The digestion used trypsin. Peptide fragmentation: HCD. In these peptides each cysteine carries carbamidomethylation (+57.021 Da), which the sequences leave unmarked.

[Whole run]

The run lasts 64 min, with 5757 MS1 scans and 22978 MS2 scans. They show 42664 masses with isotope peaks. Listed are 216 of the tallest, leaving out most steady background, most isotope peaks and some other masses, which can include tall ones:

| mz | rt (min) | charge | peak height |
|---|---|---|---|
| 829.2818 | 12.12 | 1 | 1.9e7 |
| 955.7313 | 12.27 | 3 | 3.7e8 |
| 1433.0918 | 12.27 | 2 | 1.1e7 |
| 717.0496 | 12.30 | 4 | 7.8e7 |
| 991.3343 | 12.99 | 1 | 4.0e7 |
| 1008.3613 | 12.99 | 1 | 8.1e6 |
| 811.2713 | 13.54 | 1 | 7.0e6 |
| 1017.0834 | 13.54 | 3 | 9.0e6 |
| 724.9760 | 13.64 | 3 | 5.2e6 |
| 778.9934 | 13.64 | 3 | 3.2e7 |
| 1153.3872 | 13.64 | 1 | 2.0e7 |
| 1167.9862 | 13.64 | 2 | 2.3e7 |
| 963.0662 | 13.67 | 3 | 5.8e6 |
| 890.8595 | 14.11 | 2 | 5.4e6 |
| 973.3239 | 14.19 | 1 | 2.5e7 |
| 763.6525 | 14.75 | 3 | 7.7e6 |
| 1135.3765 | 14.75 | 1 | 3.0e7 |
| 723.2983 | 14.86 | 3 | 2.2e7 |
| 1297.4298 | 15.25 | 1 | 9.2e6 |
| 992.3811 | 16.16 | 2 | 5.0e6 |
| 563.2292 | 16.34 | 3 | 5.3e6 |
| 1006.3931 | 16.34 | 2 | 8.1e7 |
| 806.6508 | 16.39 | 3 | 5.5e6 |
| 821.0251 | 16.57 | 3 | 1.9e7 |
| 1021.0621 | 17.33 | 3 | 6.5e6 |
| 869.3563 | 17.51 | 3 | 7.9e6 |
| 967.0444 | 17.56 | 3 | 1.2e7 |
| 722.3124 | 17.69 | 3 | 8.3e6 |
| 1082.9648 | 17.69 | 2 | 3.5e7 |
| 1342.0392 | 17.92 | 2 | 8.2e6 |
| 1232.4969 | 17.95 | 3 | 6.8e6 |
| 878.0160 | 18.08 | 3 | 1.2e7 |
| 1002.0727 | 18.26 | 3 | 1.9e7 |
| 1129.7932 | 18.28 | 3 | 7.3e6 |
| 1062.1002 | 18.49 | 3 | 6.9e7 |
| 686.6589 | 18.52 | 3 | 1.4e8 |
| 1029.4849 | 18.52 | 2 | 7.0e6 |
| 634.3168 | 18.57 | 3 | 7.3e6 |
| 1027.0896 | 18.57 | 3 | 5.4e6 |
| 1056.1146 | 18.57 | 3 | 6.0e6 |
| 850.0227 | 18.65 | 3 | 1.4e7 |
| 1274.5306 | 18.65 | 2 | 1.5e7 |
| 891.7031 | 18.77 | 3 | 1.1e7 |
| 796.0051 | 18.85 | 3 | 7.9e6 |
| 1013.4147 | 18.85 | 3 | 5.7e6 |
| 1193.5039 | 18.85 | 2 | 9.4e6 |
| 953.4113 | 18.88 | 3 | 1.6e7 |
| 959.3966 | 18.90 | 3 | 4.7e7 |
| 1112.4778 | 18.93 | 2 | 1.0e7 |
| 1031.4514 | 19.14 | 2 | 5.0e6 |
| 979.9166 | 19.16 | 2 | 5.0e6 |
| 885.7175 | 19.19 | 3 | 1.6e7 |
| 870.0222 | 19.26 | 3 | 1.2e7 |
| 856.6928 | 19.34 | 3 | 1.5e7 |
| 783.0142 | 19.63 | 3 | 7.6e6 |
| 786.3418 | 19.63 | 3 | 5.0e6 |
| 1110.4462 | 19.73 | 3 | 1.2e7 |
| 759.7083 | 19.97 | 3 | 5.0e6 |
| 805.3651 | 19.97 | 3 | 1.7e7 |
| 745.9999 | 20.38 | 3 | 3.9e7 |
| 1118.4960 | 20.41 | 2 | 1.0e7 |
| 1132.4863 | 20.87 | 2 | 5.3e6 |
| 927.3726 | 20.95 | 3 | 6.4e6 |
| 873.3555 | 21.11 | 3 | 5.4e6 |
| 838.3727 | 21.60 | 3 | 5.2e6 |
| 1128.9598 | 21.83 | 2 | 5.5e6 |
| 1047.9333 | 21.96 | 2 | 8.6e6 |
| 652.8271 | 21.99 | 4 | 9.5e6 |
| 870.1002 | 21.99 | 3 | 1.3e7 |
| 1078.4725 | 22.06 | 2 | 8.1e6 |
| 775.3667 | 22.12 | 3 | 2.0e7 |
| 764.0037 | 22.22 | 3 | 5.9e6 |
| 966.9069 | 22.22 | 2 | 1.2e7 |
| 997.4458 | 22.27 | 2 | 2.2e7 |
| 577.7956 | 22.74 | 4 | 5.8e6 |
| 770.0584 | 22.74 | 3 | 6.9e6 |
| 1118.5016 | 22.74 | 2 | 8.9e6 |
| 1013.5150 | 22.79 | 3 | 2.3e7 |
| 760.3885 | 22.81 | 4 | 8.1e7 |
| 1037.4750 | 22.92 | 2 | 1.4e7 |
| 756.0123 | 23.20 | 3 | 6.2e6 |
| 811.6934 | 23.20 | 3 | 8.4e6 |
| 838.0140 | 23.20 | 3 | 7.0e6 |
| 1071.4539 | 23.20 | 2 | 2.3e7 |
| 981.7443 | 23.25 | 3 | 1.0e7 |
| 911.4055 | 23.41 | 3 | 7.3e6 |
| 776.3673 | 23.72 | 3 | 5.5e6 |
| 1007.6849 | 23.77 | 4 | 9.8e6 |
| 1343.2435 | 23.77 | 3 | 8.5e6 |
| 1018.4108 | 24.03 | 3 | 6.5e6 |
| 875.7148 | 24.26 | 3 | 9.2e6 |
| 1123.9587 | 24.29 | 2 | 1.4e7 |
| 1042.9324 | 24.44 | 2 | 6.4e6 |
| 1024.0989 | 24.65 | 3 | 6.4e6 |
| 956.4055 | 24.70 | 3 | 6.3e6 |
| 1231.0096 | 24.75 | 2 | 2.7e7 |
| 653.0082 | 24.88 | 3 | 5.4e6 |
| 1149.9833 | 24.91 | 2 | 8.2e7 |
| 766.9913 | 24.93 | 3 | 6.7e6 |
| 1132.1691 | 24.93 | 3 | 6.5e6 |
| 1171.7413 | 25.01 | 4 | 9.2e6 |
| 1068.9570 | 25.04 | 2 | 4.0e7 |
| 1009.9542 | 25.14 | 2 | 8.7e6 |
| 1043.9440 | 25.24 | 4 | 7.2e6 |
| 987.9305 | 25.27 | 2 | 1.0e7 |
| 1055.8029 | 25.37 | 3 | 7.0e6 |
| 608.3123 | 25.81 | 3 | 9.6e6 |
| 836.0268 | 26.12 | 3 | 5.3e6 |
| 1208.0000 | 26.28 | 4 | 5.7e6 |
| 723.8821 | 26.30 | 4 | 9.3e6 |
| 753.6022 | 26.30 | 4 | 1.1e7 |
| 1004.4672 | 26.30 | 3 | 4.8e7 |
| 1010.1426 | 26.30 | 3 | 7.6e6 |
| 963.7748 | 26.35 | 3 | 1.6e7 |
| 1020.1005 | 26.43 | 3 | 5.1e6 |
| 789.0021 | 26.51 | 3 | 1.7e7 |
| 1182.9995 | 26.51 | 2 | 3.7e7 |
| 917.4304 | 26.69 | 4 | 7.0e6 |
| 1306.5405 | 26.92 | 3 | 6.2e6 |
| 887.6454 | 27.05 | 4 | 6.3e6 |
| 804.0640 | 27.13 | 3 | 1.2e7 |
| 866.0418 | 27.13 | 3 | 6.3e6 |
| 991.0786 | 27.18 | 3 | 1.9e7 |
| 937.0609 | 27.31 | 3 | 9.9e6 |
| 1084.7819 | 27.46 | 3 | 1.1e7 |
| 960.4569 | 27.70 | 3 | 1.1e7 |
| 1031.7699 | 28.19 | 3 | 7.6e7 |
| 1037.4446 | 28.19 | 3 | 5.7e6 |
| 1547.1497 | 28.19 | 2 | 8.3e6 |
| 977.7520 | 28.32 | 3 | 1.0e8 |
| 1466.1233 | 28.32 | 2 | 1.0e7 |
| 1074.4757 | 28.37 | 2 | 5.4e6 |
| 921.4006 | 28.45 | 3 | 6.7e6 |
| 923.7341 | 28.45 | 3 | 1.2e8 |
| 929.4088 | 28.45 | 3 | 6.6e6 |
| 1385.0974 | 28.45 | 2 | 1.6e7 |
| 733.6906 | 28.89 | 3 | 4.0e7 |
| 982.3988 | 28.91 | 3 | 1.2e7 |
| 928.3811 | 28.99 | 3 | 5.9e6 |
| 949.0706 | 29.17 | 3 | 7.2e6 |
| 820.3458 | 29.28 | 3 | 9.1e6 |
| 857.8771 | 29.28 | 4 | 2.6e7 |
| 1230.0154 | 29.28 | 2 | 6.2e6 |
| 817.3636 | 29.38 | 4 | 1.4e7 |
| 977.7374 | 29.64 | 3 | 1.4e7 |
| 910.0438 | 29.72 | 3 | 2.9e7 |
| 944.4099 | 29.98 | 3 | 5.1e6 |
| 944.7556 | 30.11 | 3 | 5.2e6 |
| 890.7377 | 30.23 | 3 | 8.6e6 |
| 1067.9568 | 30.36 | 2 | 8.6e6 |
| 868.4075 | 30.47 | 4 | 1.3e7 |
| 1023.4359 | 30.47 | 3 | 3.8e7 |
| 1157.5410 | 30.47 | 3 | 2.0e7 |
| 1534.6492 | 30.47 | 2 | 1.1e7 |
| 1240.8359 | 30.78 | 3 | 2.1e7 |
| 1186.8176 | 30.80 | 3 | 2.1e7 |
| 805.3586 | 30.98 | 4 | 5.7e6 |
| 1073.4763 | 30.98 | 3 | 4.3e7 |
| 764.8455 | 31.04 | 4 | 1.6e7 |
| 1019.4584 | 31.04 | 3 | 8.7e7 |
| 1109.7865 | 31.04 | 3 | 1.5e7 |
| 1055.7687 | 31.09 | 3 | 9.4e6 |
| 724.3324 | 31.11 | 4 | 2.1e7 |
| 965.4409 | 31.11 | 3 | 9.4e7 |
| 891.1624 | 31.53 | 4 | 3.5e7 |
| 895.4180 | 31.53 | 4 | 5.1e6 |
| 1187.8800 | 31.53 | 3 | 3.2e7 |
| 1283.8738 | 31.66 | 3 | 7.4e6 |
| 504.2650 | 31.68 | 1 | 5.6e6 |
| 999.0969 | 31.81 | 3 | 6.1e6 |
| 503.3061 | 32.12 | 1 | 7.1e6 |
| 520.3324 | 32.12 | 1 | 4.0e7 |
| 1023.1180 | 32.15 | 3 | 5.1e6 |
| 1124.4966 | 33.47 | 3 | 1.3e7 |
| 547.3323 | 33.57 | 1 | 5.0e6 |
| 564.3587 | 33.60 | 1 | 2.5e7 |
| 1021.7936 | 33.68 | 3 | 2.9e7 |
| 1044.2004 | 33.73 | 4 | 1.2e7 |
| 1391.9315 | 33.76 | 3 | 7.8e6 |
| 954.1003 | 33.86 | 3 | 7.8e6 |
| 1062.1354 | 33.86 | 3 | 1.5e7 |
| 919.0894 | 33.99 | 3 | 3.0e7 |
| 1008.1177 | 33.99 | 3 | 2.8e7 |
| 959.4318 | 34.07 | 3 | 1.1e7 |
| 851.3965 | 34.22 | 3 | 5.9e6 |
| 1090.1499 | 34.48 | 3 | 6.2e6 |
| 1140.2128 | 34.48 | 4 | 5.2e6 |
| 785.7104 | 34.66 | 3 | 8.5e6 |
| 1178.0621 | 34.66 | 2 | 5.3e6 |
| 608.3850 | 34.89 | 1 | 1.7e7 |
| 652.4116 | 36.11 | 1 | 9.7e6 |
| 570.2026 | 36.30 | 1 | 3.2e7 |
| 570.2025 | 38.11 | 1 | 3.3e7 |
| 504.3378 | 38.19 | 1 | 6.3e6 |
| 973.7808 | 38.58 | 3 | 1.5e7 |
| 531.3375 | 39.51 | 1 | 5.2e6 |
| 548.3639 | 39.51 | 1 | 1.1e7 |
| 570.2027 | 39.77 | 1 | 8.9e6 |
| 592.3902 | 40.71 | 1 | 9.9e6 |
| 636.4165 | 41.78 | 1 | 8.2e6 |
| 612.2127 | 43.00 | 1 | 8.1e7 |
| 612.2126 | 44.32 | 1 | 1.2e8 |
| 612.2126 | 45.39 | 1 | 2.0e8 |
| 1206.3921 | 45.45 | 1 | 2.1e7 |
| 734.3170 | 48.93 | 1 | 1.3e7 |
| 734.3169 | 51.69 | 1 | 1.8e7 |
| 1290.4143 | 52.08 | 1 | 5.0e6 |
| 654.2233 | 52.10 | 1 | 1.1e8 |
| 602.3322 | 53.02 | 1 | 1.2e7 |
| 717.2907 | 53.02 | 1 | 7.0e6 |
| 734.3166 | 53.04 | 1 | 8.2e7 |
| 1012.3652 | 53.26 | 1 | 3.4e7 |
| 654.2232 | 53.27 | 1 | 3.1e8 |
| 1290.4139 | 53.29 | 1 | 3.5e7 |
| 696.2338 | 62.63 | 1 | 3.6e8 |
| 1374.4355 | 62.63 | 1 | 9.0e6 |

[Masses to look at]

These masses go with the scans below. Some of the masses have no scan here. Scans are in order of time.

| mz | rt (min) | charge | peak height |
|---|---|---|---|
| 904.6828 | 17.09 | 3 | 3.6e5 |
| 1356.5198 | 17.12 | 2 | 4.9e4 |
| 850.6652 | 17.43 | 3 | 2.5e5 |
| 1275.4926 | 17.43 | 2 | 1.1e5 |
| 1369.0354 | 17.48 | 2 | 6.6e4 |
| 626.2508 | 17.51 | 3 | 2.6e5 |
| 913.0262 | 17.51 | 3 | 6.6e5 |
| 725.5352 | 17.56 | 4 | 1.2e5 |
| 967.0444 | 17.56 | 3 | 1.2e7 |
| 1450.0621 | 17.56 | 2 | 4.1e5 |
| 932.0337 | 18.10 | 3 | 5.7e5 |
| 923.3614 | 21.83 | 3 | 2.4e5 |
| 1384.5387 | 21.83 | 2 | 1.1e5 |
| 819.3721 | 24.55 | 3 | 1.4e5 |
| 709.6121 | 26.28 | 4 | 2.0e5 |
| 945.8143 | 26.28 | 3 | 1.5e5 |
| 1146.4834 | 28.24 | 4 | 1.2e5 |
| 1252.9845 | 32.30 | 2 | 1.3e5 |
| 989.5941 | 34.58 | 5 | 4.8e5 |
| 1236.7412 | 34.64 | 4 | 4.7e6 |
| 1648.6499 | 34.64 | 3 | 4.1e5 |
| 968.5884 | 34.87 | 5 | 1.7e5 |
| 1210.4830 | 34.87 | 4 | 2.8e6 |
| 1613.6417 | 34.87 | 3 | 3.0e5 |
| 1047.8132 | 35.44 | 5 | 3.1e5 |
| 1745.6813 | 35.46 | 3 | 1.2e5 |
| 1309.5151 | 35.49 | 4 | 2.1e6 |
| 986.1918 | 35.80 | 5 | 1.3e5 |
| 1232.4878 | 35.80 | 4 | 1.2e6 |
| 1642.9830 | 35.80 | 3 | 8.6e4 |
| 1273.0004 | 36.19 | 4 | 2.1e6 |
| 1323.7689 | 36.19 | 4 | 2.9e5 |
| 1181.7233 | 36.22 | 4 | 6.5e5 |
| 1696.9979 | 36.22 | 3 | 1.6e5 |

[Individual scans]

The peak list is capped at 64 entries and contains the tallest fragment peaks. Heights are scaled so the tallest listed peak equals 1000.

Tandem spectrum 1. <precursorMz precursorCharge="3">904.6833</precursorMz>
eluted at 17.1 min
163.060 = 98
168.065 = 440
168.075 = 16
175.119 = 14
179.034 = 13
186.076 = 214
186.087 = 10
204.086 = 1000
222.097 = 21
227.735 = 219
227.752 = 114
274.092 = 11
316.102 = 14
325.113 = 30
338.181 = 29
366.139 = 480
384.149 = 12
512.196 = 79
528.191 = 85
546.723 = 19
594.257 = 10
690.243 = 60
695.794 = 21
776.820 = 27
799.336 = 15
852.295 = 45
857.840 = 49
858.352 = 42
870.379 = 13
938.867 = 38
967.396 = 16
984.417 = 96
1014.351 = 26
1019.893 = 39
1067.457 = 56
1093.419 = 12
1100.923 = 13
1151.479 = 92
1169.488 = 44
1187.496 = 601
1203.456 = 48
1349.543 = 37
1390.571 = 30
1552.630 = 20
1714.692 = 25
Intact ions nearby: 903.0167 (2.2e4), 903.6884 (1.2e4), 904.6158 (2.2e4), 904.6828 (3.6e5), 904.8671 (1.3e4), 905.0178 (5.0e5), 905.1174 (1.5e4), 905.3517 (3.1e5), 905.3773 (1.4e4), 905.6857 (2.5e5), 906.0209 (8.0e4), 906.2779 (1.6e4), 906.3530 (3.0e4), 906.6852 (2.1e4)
Possible peptides:
1) N(HexNAc3Hex6Fuc1)ASNMEYR - 0.90
Peak identities:
175.119 → y1
338.181 → y2
799.336 → y6
870.379 → y7
186.087 → b2
168.075 → b2-H2O
168.065 → oxonium HexNAc-2H2O
186.076 → oxonium HexNAc-H2O
204.086 → oxonium HexNAc
366.139 → oxonium HexHexNAc
512.196 → oxonium HexHexNAcFuc
528.191 → oxonium Hex2HexNAc
594.257 → Y1++
695.794 → Y2++
776.820 → Y3++
857.840 → Y4++
938.867 → Y5++
984.417 → Y0
1187.496 → Y1
1390.571 → Y2
1552.630 → Y3
1714.692 → Y4

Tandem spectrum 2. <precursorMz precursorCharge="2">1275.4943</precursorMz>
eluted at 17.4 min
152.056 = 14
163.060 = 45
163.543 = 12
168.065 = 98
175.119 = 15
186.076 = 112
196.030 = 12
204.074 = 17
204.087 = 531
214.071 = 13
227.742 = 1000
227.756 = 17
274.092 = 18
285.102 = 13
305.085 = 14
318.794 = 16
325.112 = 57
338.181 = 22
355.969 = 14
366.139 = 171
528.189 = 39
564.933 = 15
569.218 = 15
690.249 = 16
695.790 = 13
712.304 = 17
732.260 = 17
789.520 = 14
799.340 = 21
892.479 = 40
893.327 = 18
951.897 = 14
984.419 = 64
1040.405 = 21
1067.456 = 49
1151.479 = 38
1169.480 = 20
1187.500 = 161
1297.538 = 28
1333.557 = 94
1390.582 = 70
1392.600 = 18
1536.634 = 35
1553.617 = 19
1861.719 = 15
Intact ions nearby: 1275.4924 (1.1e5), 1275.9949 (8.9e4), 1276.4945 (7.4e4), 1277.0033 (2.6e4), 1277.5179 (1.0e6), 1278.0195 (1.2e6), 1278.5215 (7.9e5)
Possible peptides:
1) N(HexNAc3Hex5Fuc1)ASNMEYR - 0.90
Peak identities:
175.119 → y1
338.181 → y2
712.304 → y5
799.340 → y6
168.065 → oxonium HexNAc-2H2O
186.076 → oxonium HexNAc-H2O
204.087 → oxonium HexNAc
366.139 → oxonium HexHexNAc
528.189 → oxonium Hex2HexNAc
695.790 → Y2++
984.419 → Y0
1187.500 → Y1
1333.557 → Y1+Fuc
1390.582 → Y2
1536.634 → Y2+Fuc

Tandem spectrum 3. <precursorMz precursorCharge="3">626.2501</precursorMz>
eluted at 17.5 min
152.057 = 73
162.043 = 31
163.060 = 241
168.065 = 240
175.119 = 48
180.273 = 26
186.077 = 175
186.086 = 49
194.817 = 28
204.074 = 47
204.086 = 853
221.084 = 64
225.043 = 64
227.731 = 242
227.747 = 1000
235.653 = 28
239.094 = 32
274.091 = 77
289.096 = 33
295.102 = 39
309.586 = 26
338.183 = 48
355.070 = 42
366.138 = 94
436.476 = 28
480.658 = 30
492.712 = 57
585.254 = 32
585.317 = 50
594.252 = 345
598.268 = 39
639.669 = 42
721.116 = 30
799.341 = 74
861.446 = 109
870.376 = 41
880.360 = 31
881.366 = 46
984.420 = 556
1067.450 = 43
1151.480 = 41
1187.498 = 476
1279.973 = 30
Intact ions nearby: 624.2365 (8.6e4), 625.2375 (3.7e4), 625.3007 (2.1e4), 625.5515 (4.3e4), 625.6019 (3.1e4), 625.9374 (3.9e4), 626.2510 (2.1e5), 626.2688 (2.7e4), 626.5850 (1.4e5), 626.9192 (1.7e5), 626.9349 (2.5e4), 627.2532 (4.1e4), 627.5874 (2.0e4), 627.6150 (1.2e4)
Possible peptides:
1) N(HexNAc2Hex3)ASNMEYR - 0.90
Peak identities:
175.119 → y1
338.183 → y2
598.268 → y4
799.341 → y6
870.376 → y7
186.086 → b2
168.065 → oxonium HexNAc-2H2O
186.077 → oxonium HexNAc-H2O
204.086 → oxonium HexNAc
366.138 → oxonium HexHexNAc
492.712 → Y0++
594.252 → Y1++
984.420 → Y0
1187.498 → Y1

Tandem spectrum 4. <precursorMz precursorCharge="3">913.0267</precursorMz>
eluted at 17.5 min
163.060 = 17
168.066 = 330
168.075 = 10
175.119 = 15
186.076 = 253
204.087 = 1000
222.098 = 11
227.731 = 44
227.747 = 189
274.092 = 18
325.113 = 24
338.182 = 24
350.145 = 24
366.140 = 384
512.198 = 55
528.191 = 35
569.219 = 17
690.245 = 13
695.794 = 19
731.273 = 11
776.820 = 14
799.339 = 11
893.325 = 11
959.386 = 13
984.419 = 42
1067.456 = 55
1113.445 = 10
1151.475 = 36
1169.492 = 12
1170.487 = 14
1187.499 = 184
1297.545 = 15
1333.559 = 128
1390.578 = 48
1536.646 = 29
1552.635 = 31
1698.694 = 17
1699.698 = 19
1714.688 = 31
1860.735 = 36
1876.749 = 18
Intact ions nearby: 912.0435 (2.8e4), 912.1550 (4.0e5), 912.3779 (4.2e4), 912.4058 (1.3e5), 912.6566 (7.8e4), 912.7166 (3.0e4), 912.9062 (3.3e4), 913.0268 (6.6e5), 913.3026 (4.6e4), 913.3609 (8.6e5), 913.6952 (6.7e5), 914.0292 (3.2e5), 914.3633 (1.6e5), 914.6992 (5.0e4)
Possible peptides:
1) NASNMEYR, glycosylated (about 1753 Da of glycan, composition uncertain) - 0.90
Peak identities:
175.119 → y1
338.182 → y2
799.339 → y6
168.075 → b2-H2O
168.066 → oxonium HexNAc-2H2O
186.076 → oxonium HexNAc-H2O
204.087 → oxonium HexNAc
366.140 → oxonium HexHexNAc
512.198 → oxonium HexHexNAcFuc
528.191 → oxonium Hex2HexNAc
695.794 → Y2++
776.820 → Y3++
984.419 → Y0
1187.499 → Y1
1333.559 → Y1+Fuc
1390.578 → Y2
1536.646 → Y2+Fuc
1552.635 → Y3
1714.688 → Y4
1876.749 → Y5

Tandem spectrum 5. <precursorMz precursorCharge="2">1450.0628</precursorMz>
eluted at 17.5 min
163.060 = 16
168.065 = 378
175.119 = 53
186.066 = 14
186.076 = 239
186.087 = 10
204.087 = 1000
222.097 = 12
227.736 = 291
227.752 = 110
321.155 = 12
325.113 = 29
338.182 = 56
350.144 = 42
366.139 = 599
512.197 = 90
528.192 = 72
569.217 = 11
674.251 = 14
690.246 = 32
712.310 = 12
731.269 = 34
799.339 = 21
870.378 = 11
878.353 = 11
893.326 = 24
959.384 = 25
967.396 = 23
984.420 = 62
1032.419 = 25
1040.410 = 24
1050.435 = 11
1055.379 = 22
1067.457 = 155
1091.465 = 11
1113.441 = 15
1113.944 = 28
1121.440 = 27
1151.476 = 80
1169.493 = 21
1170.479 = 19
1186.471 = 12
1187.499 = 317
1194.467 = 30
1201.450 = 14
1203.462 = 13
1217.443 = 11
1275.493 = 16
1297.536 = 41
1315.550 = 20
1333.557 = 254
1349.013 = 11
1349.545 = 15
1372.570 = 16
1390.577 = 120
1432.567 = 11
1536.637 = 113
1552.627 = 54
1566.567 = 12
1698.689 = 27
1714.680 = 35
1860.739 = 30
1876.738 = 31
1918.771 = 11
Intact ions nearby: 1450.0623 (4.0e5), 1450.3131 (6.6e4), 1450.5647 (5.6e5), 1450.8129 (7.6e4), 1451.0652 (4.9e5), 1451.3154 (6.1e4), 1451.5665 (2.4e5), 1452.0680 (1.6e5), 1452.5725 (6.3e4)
Possible peptides:
1) NASNMEYR, glycosylated (about 1915 Da of glycan, composition uncertain) - 0.90
Peak identities:
175.119 → y1
338.182 → y2
712.310 → y5
799.339 → y6
870.378 → y7
186.087 → b2
321.155 → y2-NH3
168.065 → oxonium HexNAc-2H2O
186.076 → oxonium HexNAc-H2O
204.087 → oxonium HexNAc
366.139 → oxonium HexHexNAc
512.197 → oxonium HexHexNAcFuc
528.192 → oxonium Hex2HexNAc
984.420 → Y0
1187.499 → Y1
1333.557 → Y1+Fuc
1390.577 → Y2
1536.637 → Y2+Fuc
1552.627 → Y3
1714.680 → Y4
1876.738 → Y5

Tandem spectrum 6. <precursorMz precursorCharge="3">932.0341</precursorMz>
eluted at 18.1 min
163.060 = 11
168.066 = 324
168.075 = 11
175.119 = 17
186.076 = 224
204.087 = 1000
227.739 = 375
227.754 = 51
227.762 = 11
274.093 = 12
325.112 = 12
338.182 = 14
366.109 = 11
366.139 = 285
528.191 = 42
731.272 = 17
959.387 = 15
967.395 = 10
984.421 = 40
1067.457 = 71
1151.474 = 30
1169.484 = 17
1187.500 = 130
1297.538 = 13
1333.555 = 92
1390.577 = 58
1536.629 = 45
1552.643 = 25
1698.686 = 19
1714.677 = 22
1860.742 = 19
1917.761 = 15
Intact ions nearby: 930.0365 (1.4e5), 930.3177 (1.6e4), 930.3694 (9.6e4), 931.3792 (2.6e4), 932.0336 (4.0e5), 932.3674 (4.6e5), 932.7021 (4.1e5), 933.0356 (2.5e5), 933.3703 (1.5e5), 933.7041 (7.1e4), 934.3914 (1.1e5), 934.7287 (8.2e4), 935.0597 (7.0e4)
Possible peptides:
1) N(HexNAc5Hex4Fuc1)ASNMEYR - 0.90
Peak identities:
175.119 → y1
338.182 → y2
168.075 → b2-H2O
168.066 → oxonium HexNAc-2H2O
186.076 → oxonium HexNAc-H2O
204.087 → oxonium HexNAc
366.139 → oxonium HexHexNAc
528.191 → oxonium Hex2HexNAc
984.421 → Y0
1187.500 → Y1
1333.555 → Y1+Fuc
1390.577 → Y2
1536.629 → Y2+Fuc
1552.643 → Y3
1714.677 → Y4

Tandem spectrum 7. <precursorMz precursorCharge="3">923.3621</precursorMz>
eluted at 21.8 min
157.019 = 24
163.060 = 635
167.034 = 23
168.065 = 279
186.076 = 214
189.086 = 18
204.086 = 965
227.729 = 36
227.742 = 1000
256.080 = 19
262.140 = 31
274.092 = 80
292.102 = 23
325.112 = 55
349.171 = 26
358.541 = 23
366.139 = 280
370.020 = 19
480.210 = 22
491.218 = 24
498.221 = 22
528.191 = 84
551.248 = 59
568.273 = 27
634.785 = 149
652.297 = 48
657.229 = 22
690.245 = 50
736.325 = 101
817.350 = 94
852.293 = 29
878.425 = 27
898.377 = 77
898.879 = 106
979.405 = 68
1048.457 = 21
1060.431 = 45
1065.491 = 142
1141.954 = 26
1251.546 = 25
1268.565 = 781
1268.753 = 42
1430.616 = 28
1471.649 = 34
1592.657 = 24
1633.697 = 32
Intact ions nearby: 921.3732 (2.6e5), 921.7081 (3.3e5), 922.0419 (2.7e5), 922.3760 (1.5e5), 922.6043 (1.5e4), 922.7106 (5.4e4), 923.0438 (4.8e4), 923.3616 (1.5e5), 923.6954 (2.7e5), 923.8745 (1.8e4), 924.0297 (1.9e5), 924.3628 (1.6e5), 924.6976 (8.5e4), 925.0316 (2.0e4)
Possible peptides:
1) DANLTAMSDK, glycosylated (about 1703 Da of glycan, composition uncertain) - 0.90
Peak identities:
262.140 → y2
349.171 → y3
480.210 → y4
551.248 → y5
652.297 → y6
498.221 → b5-NH3
568.273 → b6-H2O
168.065 → oxonium HexNAc-2H2O
186.076 → oxonium HexNAc-H2O
204.086 → oxonium HexNAc
366.139 → oxonium HexHexNAc
491.218 → Y2+++
528.191 → oxonium Hex2HexNAc
634.785 → Y1++
736.325 → Y2++
817.350 → Y3++
898.377 → Y4++
979.405 → Y5++
1065.491 → Y0
1268.565 → Y1
1471.649 → Y2
1633.697 → Y3
898.879 → Y4++ M+1

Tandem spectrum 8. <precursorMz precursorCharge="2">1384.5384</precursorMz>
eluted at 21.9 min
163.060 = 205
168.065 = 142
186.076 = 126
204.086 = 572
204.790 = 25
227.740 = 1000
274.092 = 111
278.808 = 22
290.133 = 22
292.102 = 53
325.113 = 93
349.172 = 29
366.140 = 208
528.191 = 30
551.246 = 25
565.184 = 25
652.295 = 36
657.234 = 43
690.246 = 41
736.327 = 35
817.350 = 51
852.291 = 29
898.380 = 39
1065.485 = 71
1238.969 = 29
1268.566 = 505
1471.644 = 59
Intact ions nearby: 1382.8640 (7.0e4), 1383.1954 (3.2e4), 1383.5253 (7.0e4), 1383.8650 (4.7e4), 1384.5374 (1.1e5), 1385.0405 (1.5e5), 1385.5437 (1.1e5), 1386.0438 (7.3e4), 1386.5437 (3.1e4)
Possible peptides:
1) DANLTAMSDK with an N-glycan of about 1703 Da, composition not settled - 0.90
Peak identities:
349.172 → y3
551.246 → y5
652.295 → y6
168.065 → oxonium HexNAc-2H2O
186.076 → oxonium HexNAc-H2O
204.086 → oxonium HexNAc
366.140 → oxonium HexHexNAc
528.191 → oxonium Hex2HexNAc
736.327 → Y2++
817.350 → Y3++
898.380 → Y4++
1065.485 → Y0
1268.566 → Y1
1471.644 → Y2

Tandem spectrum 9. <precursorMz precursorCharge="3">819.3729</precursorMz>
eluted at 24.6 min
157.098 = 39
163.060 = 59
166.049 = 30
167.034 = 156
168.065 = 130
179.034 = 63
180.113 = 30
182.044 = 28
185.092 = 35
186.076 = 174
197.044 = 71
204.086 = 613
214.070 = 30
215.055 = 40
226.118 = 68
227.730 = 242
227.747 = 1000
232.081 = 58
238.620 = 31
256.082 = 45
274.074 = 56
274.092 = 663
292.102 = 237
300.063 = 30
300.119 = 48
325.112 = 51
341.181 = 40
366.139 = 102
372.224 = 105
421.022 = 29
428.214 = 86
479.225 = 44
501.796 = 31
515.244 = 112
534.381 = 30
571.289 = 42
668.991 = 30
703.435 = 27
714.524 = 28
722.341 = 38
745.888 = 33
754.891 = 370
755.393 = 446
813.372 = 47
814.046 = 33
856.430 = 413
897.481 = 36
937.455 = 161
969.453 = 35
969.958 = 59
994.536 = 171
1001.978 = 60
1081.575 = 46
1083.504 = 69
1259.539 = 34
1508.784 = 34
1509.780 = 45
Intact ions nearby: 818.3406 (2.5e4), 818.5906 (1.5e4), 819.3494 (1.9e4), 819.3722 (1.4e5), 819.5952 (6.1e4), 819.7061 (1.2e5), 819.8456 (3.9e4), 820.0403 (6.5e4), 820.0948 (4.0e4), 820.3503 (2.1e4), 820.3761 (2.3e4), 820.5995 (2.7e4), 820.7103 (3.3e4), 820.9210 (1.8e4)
Possible peptides:
1) SPDKSPPPSMLPQK + O-linked sugar of composition HexNAc1Hex1NeuAc2 (+947.323 Da) (site open) - 0.90
Peak identities:
372.224 → y3
897.481 → y8
994.536 → y9
1081.575 → y10
185.092 → b2
300.119 → b3
428.214 → b4
515.244 → b5
157.098 → a2
168.065 → oxonium HexNAc-2H2O
186.076 → oxonium HexNAc-H2O
204.086 → oxonium HexNAc
274.092 → oxonium NeuAc-H2O
292.102 → oxonium NeuAc
366.139 → oxonium HexHexNAc
571.289 → Y1+++
754.891 → Y0++
856.430 → Y1++
1508.784 → Y0
226.118 → int(PQ)
341.181 → int(PDK)
755.393 → Y0++ M+1
1509.780 → Y0 M+1

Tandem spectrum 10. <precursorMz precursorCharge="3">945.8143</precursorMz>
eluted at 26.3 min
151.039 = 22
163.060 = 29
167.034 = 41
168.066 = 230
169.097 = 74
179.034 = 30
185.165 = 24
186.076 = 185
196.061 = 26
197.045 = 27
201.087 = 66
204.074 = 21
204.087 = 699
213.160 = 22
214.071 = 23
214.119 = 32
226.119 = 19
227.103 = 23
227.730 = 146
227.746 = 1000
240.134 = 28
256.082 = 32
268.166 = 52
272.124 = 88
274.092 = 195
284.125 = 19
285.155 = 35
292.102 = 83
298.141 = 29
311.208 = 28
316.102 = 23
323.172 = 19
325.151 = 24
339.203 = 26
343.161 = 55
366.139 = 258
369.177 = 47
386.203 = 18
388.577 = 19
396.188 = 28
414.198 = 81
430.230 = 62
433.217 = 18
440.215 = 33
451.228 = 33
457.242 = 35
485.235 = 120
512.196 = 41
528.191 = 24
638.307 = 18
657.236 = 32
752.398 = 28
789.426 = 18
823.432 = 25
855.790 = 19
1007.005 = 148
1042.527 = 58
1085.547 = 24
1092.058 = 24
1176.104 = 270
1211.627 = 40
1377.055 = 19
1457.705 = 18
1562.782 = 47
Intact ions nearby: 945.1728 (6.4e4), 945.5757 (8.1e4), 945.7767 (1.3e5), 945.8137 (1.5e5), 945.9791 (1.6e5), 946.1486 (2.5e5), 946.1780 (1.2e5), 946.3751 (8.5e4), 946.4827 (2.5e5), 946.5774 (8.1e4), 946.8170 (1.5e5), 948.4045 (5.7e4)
Possible peptides:
1) AEAAAAPAVAPGPAQPGHVSPTPATTSPGEK - 0.90
Peak identities:
430.230 → y4
1085.547 → y11
1562.782 → y16
1007.005 → y21++
1042.527 → y22++
1092.058 → y23++
1176.104 → y25++
1211.627 → y26++
201.087 → b2
272.124 → b3
343.161 → b4
414.198 → b5
485.235 → b6
752.398 → b9
823.432 → b10
325.151 → b4-H2O
396.188 → b5-H2O
386.203 → a5
457.242 → a6
214.119 → int(AAA)
226.119 → int(APG)
240.134 → int(AAP)
268.166 → int(PAV)
284.125 → int(PGE)
285.155 → int(AAAA)
323.172 → int(APGP)
339.203 → int(APAV)
451.228 → int(PGPAQ)

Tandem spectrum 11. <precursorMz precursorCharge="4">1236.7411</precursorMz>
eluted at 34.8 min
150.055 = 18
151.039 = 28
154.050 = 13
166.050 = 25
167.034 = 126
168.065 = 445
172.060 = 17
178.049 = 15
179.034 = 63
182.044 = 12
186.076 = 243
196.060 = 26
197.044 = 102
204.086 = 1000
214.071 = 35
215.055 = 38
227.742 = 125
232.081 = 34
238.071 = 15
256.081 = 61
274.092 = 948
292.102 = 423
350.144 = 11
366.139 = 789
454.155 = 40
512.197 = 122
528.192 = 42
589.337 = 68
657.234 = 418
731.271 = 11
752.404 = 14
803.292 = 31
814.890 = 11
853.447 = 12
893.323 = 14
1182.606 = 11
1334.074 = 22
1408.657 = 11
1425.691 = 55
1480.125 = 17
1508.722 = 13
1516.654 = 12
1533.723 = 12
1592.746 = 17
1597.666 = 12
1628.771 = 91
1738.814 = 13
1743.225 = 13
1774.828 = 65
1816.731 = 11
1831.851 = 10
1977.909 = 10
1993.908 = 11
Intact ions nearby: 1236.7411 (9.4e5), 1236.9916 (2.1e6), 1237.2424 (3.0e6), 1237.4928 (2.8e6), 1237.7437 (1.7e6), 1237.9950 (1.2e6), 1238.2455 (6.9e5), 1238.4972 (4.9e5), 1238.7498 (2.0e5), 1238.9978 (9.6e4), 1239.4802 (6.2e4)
Possible peptides:
1) NESLETYPLTMK plus an N-glycan near 3518 Da; its composition is open - 0.90
Peak identities:
589.337 → y5
752.404 → y6
853.447 → y7
1182.606 → y10
168.065 → oxonium HexNAc-2H2O
186.076 → oxonium HexNAc-H2O
204.086 → oxonium HexNAc
274.092 → oxonium NeuAc-H2O
292.102 → oxonium NeuAc
366.139 → oxonium HexHexNAc
512.197 → oxonium HexHexNAcFuc
528.192 → oxonium Hex2HexNAc
657.234 → oxonium HexHexNAcNeuAc
814.890 → Y1++
1425.691 → Y0
1628.771 → Y1
1774.828 → Y1+Fuc
1831.851 → Y2
1977.909 → Y2+Fuc
1993.908 → Y3

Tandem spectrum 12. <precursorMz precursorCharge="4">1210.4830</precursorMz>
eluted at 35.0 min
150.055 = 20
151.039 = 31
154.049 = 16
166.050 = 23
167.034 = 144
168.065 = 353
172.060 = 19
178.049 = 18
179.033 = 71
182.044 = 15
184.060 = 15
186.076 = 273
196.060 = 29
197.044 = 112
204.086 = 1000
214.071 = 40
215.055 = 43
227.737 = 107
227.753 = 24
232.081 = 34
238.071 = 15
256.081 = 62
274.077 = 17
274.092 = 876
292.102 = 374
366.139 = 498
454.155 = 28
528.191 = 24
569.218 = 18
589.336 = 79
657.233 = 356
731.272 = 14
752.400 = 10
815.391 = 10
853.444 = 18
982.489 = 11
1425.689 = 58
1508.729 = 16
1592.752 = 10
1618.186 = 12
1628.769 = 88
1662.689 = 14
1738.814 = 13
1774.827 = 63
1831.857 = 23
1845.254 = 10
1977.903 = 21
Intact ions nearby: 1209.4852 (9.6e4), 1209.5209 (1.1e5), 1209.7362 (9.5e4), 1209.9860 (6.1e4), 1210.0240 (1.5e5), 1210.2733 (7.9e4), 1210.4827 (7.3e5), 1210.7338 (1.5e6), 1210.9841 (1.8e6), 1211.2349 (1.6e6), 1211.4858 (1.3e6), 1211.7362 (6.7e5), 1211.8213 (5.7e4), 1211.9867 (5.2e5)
Possible peptides:
1) N(HexNAc7Hex6Fuc1NeuAc3)ESLETYPLTMK - 0.90
Peak identities:
589.336 → y5
752.400 → y6
853.444 → y7
982.489 → y8
168.065 → oxonium HexNAc-2H2O
186.076 → oxonium HexNAc-H2O
204.086 → oxonium HexNAc
274.092 → oxonium NeuAc-H2O
292.102 → oxonium NeuAc
366.139 → oxonium HexHexNAc
528.191 → oxonium Hex2HexNAc
657.233 → oxonium HexHexNAcNeuAc
1425.689 → Y0
1628.769 → Y1
1774.827 → Y1+Fuc
1831.857 → Y2
1977.903 → Y2+Fuc

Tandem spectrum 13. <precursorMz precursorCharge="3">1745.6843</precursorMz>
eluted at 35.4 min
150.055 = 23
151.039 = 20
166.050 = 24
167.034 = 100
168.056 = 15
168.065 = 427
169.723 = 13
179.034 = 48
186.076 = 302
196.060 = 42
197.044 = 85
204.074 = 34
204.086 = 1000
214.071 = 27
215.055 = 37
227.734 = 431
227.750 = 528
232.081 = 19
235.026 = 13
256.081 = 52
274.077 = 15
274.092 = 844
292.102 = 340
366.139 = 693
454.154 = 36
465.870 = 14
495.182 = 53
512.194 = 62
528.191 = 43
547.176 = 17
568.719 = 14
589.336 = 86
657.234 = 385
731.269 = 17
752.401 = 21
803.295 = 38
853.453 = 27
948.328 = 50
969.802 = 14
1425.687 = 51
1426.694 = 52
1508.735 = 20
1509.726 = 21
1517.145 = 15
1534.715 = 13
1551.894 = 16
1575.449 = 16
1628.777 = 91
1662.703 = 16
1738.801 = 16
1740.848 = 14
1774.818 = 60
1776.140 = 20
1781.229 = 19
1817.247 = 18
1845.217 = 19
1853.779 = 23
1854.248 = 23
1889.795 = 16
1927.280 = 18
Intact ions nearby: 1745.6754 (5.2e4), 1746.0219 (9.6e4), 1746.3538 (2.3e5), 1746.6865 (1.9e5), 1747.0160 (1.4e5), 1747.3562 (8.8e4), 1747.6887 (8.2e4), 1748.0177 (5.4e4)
Possible peptides:
1) NESLETYPLTMK with an N-glycan of about 3809 Da, composition not settled - 0.90
Peak identities:
589.336 → y5
752.401 → y6
853.453 → y7
168.065 → oxonium HexNAc-2H2O
186.076 → oxonium HexNAc-H2O
204.086 → oxonium HexNAc
274.092 → oxonium NeuAc-H2O
292.102 → oxonium NeuAc
366.139 → oxonium HexHexNAc
512.194 → oxonium HexHexNAcFuc
528.191 → oxonium Hex2HexNAc
657.234 → oxonium HexHexNAcNeuAc
1425.687 → Y0
1628.777 → Y1
1774.818 → Y1+Fuc
1426.694 → Y0 M+1

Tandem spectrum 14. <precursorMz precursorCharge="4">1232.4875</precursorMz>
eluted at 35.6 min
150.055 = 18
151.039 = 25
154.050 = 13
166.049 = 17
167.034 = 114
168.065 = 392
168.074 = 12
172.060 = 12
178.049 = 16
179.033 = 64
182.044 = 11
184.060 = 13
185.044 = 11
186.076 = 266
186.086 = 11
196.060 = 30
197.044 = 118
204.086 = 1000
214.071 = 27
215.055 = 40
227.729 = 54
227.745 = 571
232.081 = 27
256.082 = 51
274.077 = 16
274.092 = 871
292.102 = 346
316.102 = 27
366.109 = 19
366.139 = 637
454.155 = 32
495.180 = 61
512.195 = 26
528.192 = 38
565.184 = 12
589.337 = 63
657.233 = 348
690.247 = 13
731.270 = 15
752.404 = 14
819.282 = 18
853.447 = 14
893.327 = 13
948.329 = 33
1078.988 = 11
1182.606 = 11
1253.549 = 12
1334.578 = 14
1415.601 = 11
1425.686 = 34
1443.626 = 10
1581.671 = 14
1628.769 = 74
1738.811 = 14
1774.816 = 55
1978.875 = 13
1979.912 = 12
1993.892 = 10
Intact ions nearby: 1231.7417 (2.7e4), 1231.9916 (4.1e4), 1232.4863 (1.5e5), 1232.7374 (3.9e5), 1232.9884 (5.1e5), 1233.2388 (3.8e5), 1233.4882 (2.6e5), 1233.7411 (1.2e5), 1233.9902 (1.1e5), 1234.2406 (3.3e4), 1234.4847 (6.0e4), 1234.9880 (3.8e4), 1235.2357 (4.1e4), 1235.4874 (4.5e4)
Possible peptides:
1) N(HexNAc6Hex6Fuc1NeuAc4)ESLETYPLTMK - 0.90
Peak identities:
589.337 → y5
752.404 → y6
853.447 → y7
1182.606 → y10
168.065 → oxonium HexNAc-2H2O
186.076 → oxonium HexNAc-H2O
204.086 → oxonium HexNAc
274.092 → oxonium NeuAc-H2O
292.102 → oxonium NeuAc
366.139 → oxonium HexHexNAc
512.195 → oxonium HexHexNAcFuc
528.192 → oxonium Hex2HexNAc
657.233 → oxonium HexHexNAcNeuAc
1425.686 → Y0
1628.769 → Y1
1774.816 → Y1+Fuc
1993.892 → Y3

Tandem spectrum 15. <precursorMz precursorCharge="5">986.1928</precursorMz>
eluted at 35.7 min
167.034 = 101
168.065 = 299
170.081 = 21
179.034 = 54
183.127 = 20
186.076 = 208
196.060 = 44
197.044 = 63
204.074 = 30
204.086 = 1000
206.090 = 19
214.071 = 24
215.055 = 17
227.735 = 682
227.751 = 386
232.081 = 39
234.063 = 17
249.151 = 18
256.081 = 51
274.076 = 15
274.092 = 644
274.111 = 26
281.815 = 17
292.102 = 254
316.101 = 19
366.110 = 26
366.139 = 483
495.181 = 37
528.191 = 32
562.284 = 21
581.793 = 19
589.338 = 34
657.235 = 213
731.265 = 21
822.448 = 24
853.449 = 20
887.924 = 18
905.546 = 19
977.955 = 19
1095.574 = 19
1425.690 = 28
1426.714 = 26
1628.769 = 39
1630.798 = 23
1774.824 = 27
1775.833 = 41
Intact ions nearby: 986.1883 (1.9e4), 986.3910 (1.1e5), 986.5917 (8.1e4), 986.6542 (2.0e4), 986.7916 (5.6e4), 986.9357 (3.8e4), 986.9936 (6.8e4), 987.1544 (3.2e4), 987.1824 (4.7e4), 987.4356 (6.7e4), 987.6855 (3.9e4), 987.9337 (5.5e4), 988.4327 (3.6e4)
Possible peptides:
1) N(HexNAc6Hex6Fuc1NeuAc4)ESLETYPLTMK - 0.90
Peak identities:
589.338 → y5
853.449 → y7
1095.574 → y9
168.065 → oxonium HexNAc-2H2O
186.076 → oxonium HexNAc-H2O
204.086 → oxonium HexNAc
274.092 → oxonium NeuAc-H2O
292.102 → oxonium NeuAc
366.139 → oxonium HexHexNAc
528.191 → oxonium Hex2HexNAc
657.235 → oxonium HexHexNAcNeuAc
887.924 → Y1+Fuc++
1425.690 → Y0
1628.769 → Y1
1774.824 → Y1+Fuc
1775.833 → Y1+Fuc M+1

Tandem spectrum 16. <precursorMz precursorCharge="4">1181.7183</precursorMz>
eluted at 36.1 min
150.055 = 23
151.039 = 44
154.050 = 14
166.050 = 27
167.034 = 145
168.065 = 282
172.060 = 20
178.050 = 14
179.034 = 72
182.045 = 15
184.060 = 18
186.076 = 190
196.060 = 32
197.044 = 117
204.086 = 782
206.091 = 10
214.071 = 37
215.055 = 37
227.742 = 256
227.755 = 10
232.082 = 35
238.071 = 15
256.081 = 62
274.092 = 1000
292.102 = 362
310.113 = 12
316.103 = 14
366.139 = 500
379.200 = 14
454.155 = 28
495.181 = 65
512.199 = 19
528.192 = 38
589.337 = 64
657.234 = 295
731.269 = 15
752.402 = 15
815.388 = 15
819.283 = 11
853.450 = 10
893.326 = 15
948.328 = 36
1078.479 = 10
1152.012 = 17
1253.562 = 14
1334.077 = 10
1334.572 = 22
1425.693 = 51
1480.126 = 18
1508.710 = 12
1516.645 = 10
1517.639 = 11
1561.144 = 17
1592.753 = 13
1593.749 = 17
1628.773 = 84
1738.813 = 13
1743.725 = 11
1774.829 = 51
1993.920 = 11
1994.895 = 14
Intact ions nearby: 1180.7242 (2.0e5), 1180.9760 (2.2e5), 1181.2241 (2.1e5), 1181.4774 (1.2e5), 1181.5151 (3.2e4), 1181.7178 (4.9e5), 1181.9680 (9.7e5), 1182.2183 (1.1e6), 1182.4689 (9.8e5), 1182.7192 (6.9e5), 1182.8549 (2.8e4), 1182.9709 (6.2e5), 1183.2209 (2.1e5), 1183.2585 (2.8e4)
Possible peptides:
1) N(HexNAc5Hex6Fuc1NeuAc4)ESLETYPLTMK - 0.90
Peak identities:
379.200 → y3
589.337 → y5
752.402 → y6
853.450 → y7
168.065 → oxonium HexNAc-2H2O
186.076 → oxonium HexNAc-H2O
204.086 → oxonium HexNAc
274.092 → oxonium NeuAc-H2O
292.102 → oxonium NeuAc
366.139 → oxonium HexHexNAc
512.199 → oxonium HexHexNAcFuc
528.192 → oxonium Hex2HexNAc
657.234 → oxonium HexHexNAcNeuAc
1078.479 → Y4++
1425.693 → Y0
1628.773 → Y1
1774.829 → Y1+Fuc
1993.920 → Y3

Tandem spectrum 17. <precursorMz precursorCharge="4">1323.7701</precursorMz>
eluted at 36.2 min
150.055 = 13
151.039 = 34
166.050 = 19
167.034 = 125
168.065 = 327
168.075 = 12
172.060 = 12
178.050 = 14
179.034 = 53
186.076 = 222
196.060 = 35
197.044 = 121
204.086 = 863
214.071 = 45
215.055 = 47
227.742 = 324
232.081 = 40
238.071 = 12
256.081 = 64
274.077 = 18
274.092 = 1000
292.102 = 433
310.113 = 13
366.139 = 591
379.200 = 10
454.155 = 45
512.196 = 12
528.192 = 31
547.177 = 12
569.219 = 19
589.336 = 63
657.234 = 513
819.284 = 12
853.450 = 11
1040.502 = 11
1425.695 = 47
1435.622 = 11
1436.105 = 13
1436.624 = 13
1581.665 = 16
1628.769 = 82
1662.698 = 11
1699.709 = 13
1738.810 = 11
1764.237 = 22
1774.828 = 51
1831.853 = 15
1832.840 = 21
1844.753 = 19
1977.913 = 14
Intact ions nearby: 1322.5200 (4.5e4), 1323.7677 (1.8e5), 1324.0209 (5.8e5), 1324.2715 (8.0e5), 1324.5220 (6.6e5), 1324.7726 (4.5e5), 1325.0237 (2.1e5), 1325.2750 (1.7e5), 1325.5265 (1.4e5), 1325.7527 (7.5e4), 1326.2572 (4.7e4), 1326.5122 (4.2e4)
Possible peptides:
1) N(HexNAc7Hex7Fuc1NeuAc4)ESLETYPLTMK - 0.90
Peak identities:
379.200 → y3
589.336 → y5
853.450 → y7
168.065 → oxonium HexNAc-2H2O
186.076 → oxonium HexNAc-H2O
204.086 → oxonium HexNAc
274.092 → oxonium NeuAc-H2O
292.102 → oxonium NeuAc
366.139 → oxonium HexHexNAc
512.196 → oxonium HexHexNAcFuc
528.192 → oxonium Hex2HexNAc
657.234 → oxonium HexHexNAcNeuAc
1425.695 → Y0
1628.769 → Y1
1774.828 → Y1+Fuc
1831.853 → Y2
1977.913 → Y2+Fuc

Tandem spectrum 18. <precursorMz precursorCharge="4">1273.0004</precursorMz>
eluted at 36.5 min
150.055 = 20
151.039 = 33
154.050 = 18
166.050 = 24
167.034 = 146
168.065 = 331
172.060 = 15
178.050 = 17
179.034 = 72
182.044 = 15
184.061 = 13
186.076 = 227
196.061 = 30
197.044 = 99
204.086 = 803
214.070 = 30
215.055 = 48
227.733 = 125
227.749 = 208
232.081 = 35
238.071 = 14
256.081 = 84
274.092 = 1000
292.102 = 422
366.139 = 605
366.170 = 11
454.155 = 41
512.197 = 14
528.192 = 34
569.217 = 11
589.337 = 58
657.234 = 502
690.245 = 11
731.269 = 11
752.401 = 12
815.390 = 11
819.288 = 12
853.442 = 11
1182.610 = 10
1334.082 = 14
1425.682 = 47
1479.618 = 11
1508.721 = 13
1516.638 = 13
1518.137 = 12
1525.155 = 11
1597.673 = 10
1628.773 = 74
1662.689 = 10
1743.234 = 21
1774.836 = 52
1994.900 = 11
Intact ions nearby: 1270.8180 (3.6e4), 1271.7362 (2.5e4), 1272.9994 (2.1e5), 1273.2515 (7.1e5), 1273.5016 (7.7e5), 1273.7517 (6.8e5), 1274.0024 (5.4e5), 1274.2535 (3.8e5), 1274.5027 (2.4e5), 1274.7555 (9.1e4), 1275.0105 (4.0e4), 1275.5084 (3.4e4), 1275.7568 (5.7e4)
Possible peptides:
1) N(HexNAc6Hex7Fuc1NeuAc4)ESLETYPLTMK - 0.90
Peak identities:
589.337 → y5
752.401 → y6
853.442 → y7
1182.610 → y10
168.065 → oxonium HexNAc-2H2O
186.076 → oxonium HexNAc-H2O
204.086 → oxonium HexNAc
274.092 → oxonium NeuAc-H2O
292.102 → oxonium NeuAc
366.139 → oxonium HexHexNAc
512.197 → oxonium HexHexNAcFuc
528.192 → oxonium Hex2HexNAc
657.234 → oxonium HexHexNAcNeuAc
1425.682 → Y0
1628.773 → Y1
1774.836 → Y1+Fuc

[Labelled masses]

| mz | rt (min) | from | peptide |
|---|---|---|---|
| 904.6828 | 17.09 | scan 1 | N(HexNAc3Hex6Fuc1)ASNMEYR |
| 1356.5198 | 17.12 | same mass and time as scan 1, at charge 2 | N(HexNAc3Hex6Fuc1)ASNMEYR |
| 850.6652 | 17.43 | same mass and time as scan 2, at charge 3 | N(HexNAc3Hex5Fuc1)ASNMEYR |
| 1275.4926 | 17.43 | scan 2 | N(HexNAc3Hex5Fuc1)ASNMEYR |
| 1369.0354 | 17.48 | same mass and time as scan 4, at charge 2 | NASNMEYR carrying about 1753 Da of N-glycan of unsettled composition |
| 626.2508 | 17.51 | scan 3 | N(HexNAc2Hex3)ASNMEYR |
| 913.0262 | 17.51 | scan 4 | NASNMEYR carrying about 1753 Da of N-glycan of unsettled composition |
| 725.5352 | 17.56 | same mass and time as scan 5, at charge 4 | NASNMEYR, glycosylated (about 1915 Da of glycan, composition uncertain) |
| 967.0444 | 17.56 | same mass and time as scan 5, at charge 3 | NASNMEYR, glycosylated (about 1915 Da of glycan, composition uncertain) |
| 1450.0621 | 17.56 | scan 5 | NASNMEYR, glycosylated (about 1915 Da of glycan, composition uncertain) |
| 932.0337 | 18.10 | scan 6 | N(HexNAc5Hex4Fuc1)ASNMEYR |
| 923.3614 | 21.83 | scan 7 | DANLTAMSDK carrying about 1703 Da of N-glycan of unsettled composition |
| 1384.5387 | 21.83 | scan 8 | DANLTAMSDK plus an N-glycan near 1703 Da; its composition is open |
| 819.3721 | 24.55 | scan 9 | SPDKSPPPSMLPQK with O-linked sugar of composition HexNAc1Hex1NeuAc2 (+947.323 Da); the site is not settled |
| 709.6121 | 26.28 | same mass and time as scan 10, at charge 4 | AEAAAAPAVAPGPAQPGHVSPTPATTSPGEK |
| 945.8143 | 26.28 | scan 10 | AEAAAAPAVAPGPAQPGHVSPTPATTSPGEK |
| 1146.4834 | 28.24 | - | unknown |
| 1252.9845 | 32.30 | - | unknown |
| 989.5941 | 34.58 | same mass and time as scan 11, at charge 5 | NESLETYPLTMK carrying about 3518 Da of N-glycan of unsettled composition |
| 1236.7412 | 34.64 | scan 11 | NESLETYPLTMK with an N-glycan of about 3518 Da, composition not settled |
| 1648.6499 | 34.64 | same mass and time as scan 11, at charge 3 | NESLETYPLTMK plus an N-glycan near 3518 Da; its composition is open |
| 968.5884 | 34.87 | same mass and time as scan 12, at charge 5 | N(HexNAc7Hex6Fuc1NeuAc3)ESLETYPLTMK |
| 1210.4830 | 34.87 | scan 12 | N(HexNAc7Hex6Fuc1NeuAc3)ESLETYPLTMK |
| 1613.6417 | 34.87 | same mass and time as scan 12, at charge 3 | N(HexNAc7Hex6Fuc1NeuAc3)ESLETYPLTMK |
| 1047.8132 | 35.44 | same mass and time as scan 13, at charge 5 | NESLETYPLTMK with an N-glycan of about 3809 Da, composition not settled |
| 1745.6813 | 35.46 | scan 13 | NESLETYPLTMK with an N-glycan of about 3809 Da, composition not settled |
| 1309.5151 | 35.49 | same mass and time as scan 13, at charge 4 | NESLETYPLTMK carrying about 3809 Da of N-glycan of unsettled composition |
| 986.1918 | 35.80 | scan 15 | N(HexNAc6Hex6Fuc1NeuAc4)ESLETYPLTMK |
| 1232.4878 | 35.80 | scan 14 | N(HexNAc6Hex6Fuc1NeuAc4)ESLETYPLTMK |
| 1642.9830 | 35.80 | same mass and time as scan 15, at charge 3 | N(HexNAc6Hex6Fuc1NeuAc4)ESLETYPLTMK |
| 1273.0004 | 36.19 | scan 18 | N(HexNAc6Hex7Fuc1NeuAc4)ESLETYPLTMK |
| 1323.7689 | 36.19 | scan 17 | N(HexNAc7Hex7Fuc1NeuAc4)ESLETYPLTMK |
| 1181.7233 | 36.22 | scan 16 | N(HexNAc5Hex6Fuc1NeuAc4)ESLETYPLTMK |
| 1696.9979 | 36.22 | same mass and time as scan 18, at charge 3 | N(HexNAc6Hex7Fuc1NeuAc4)ESLETYPLTMK |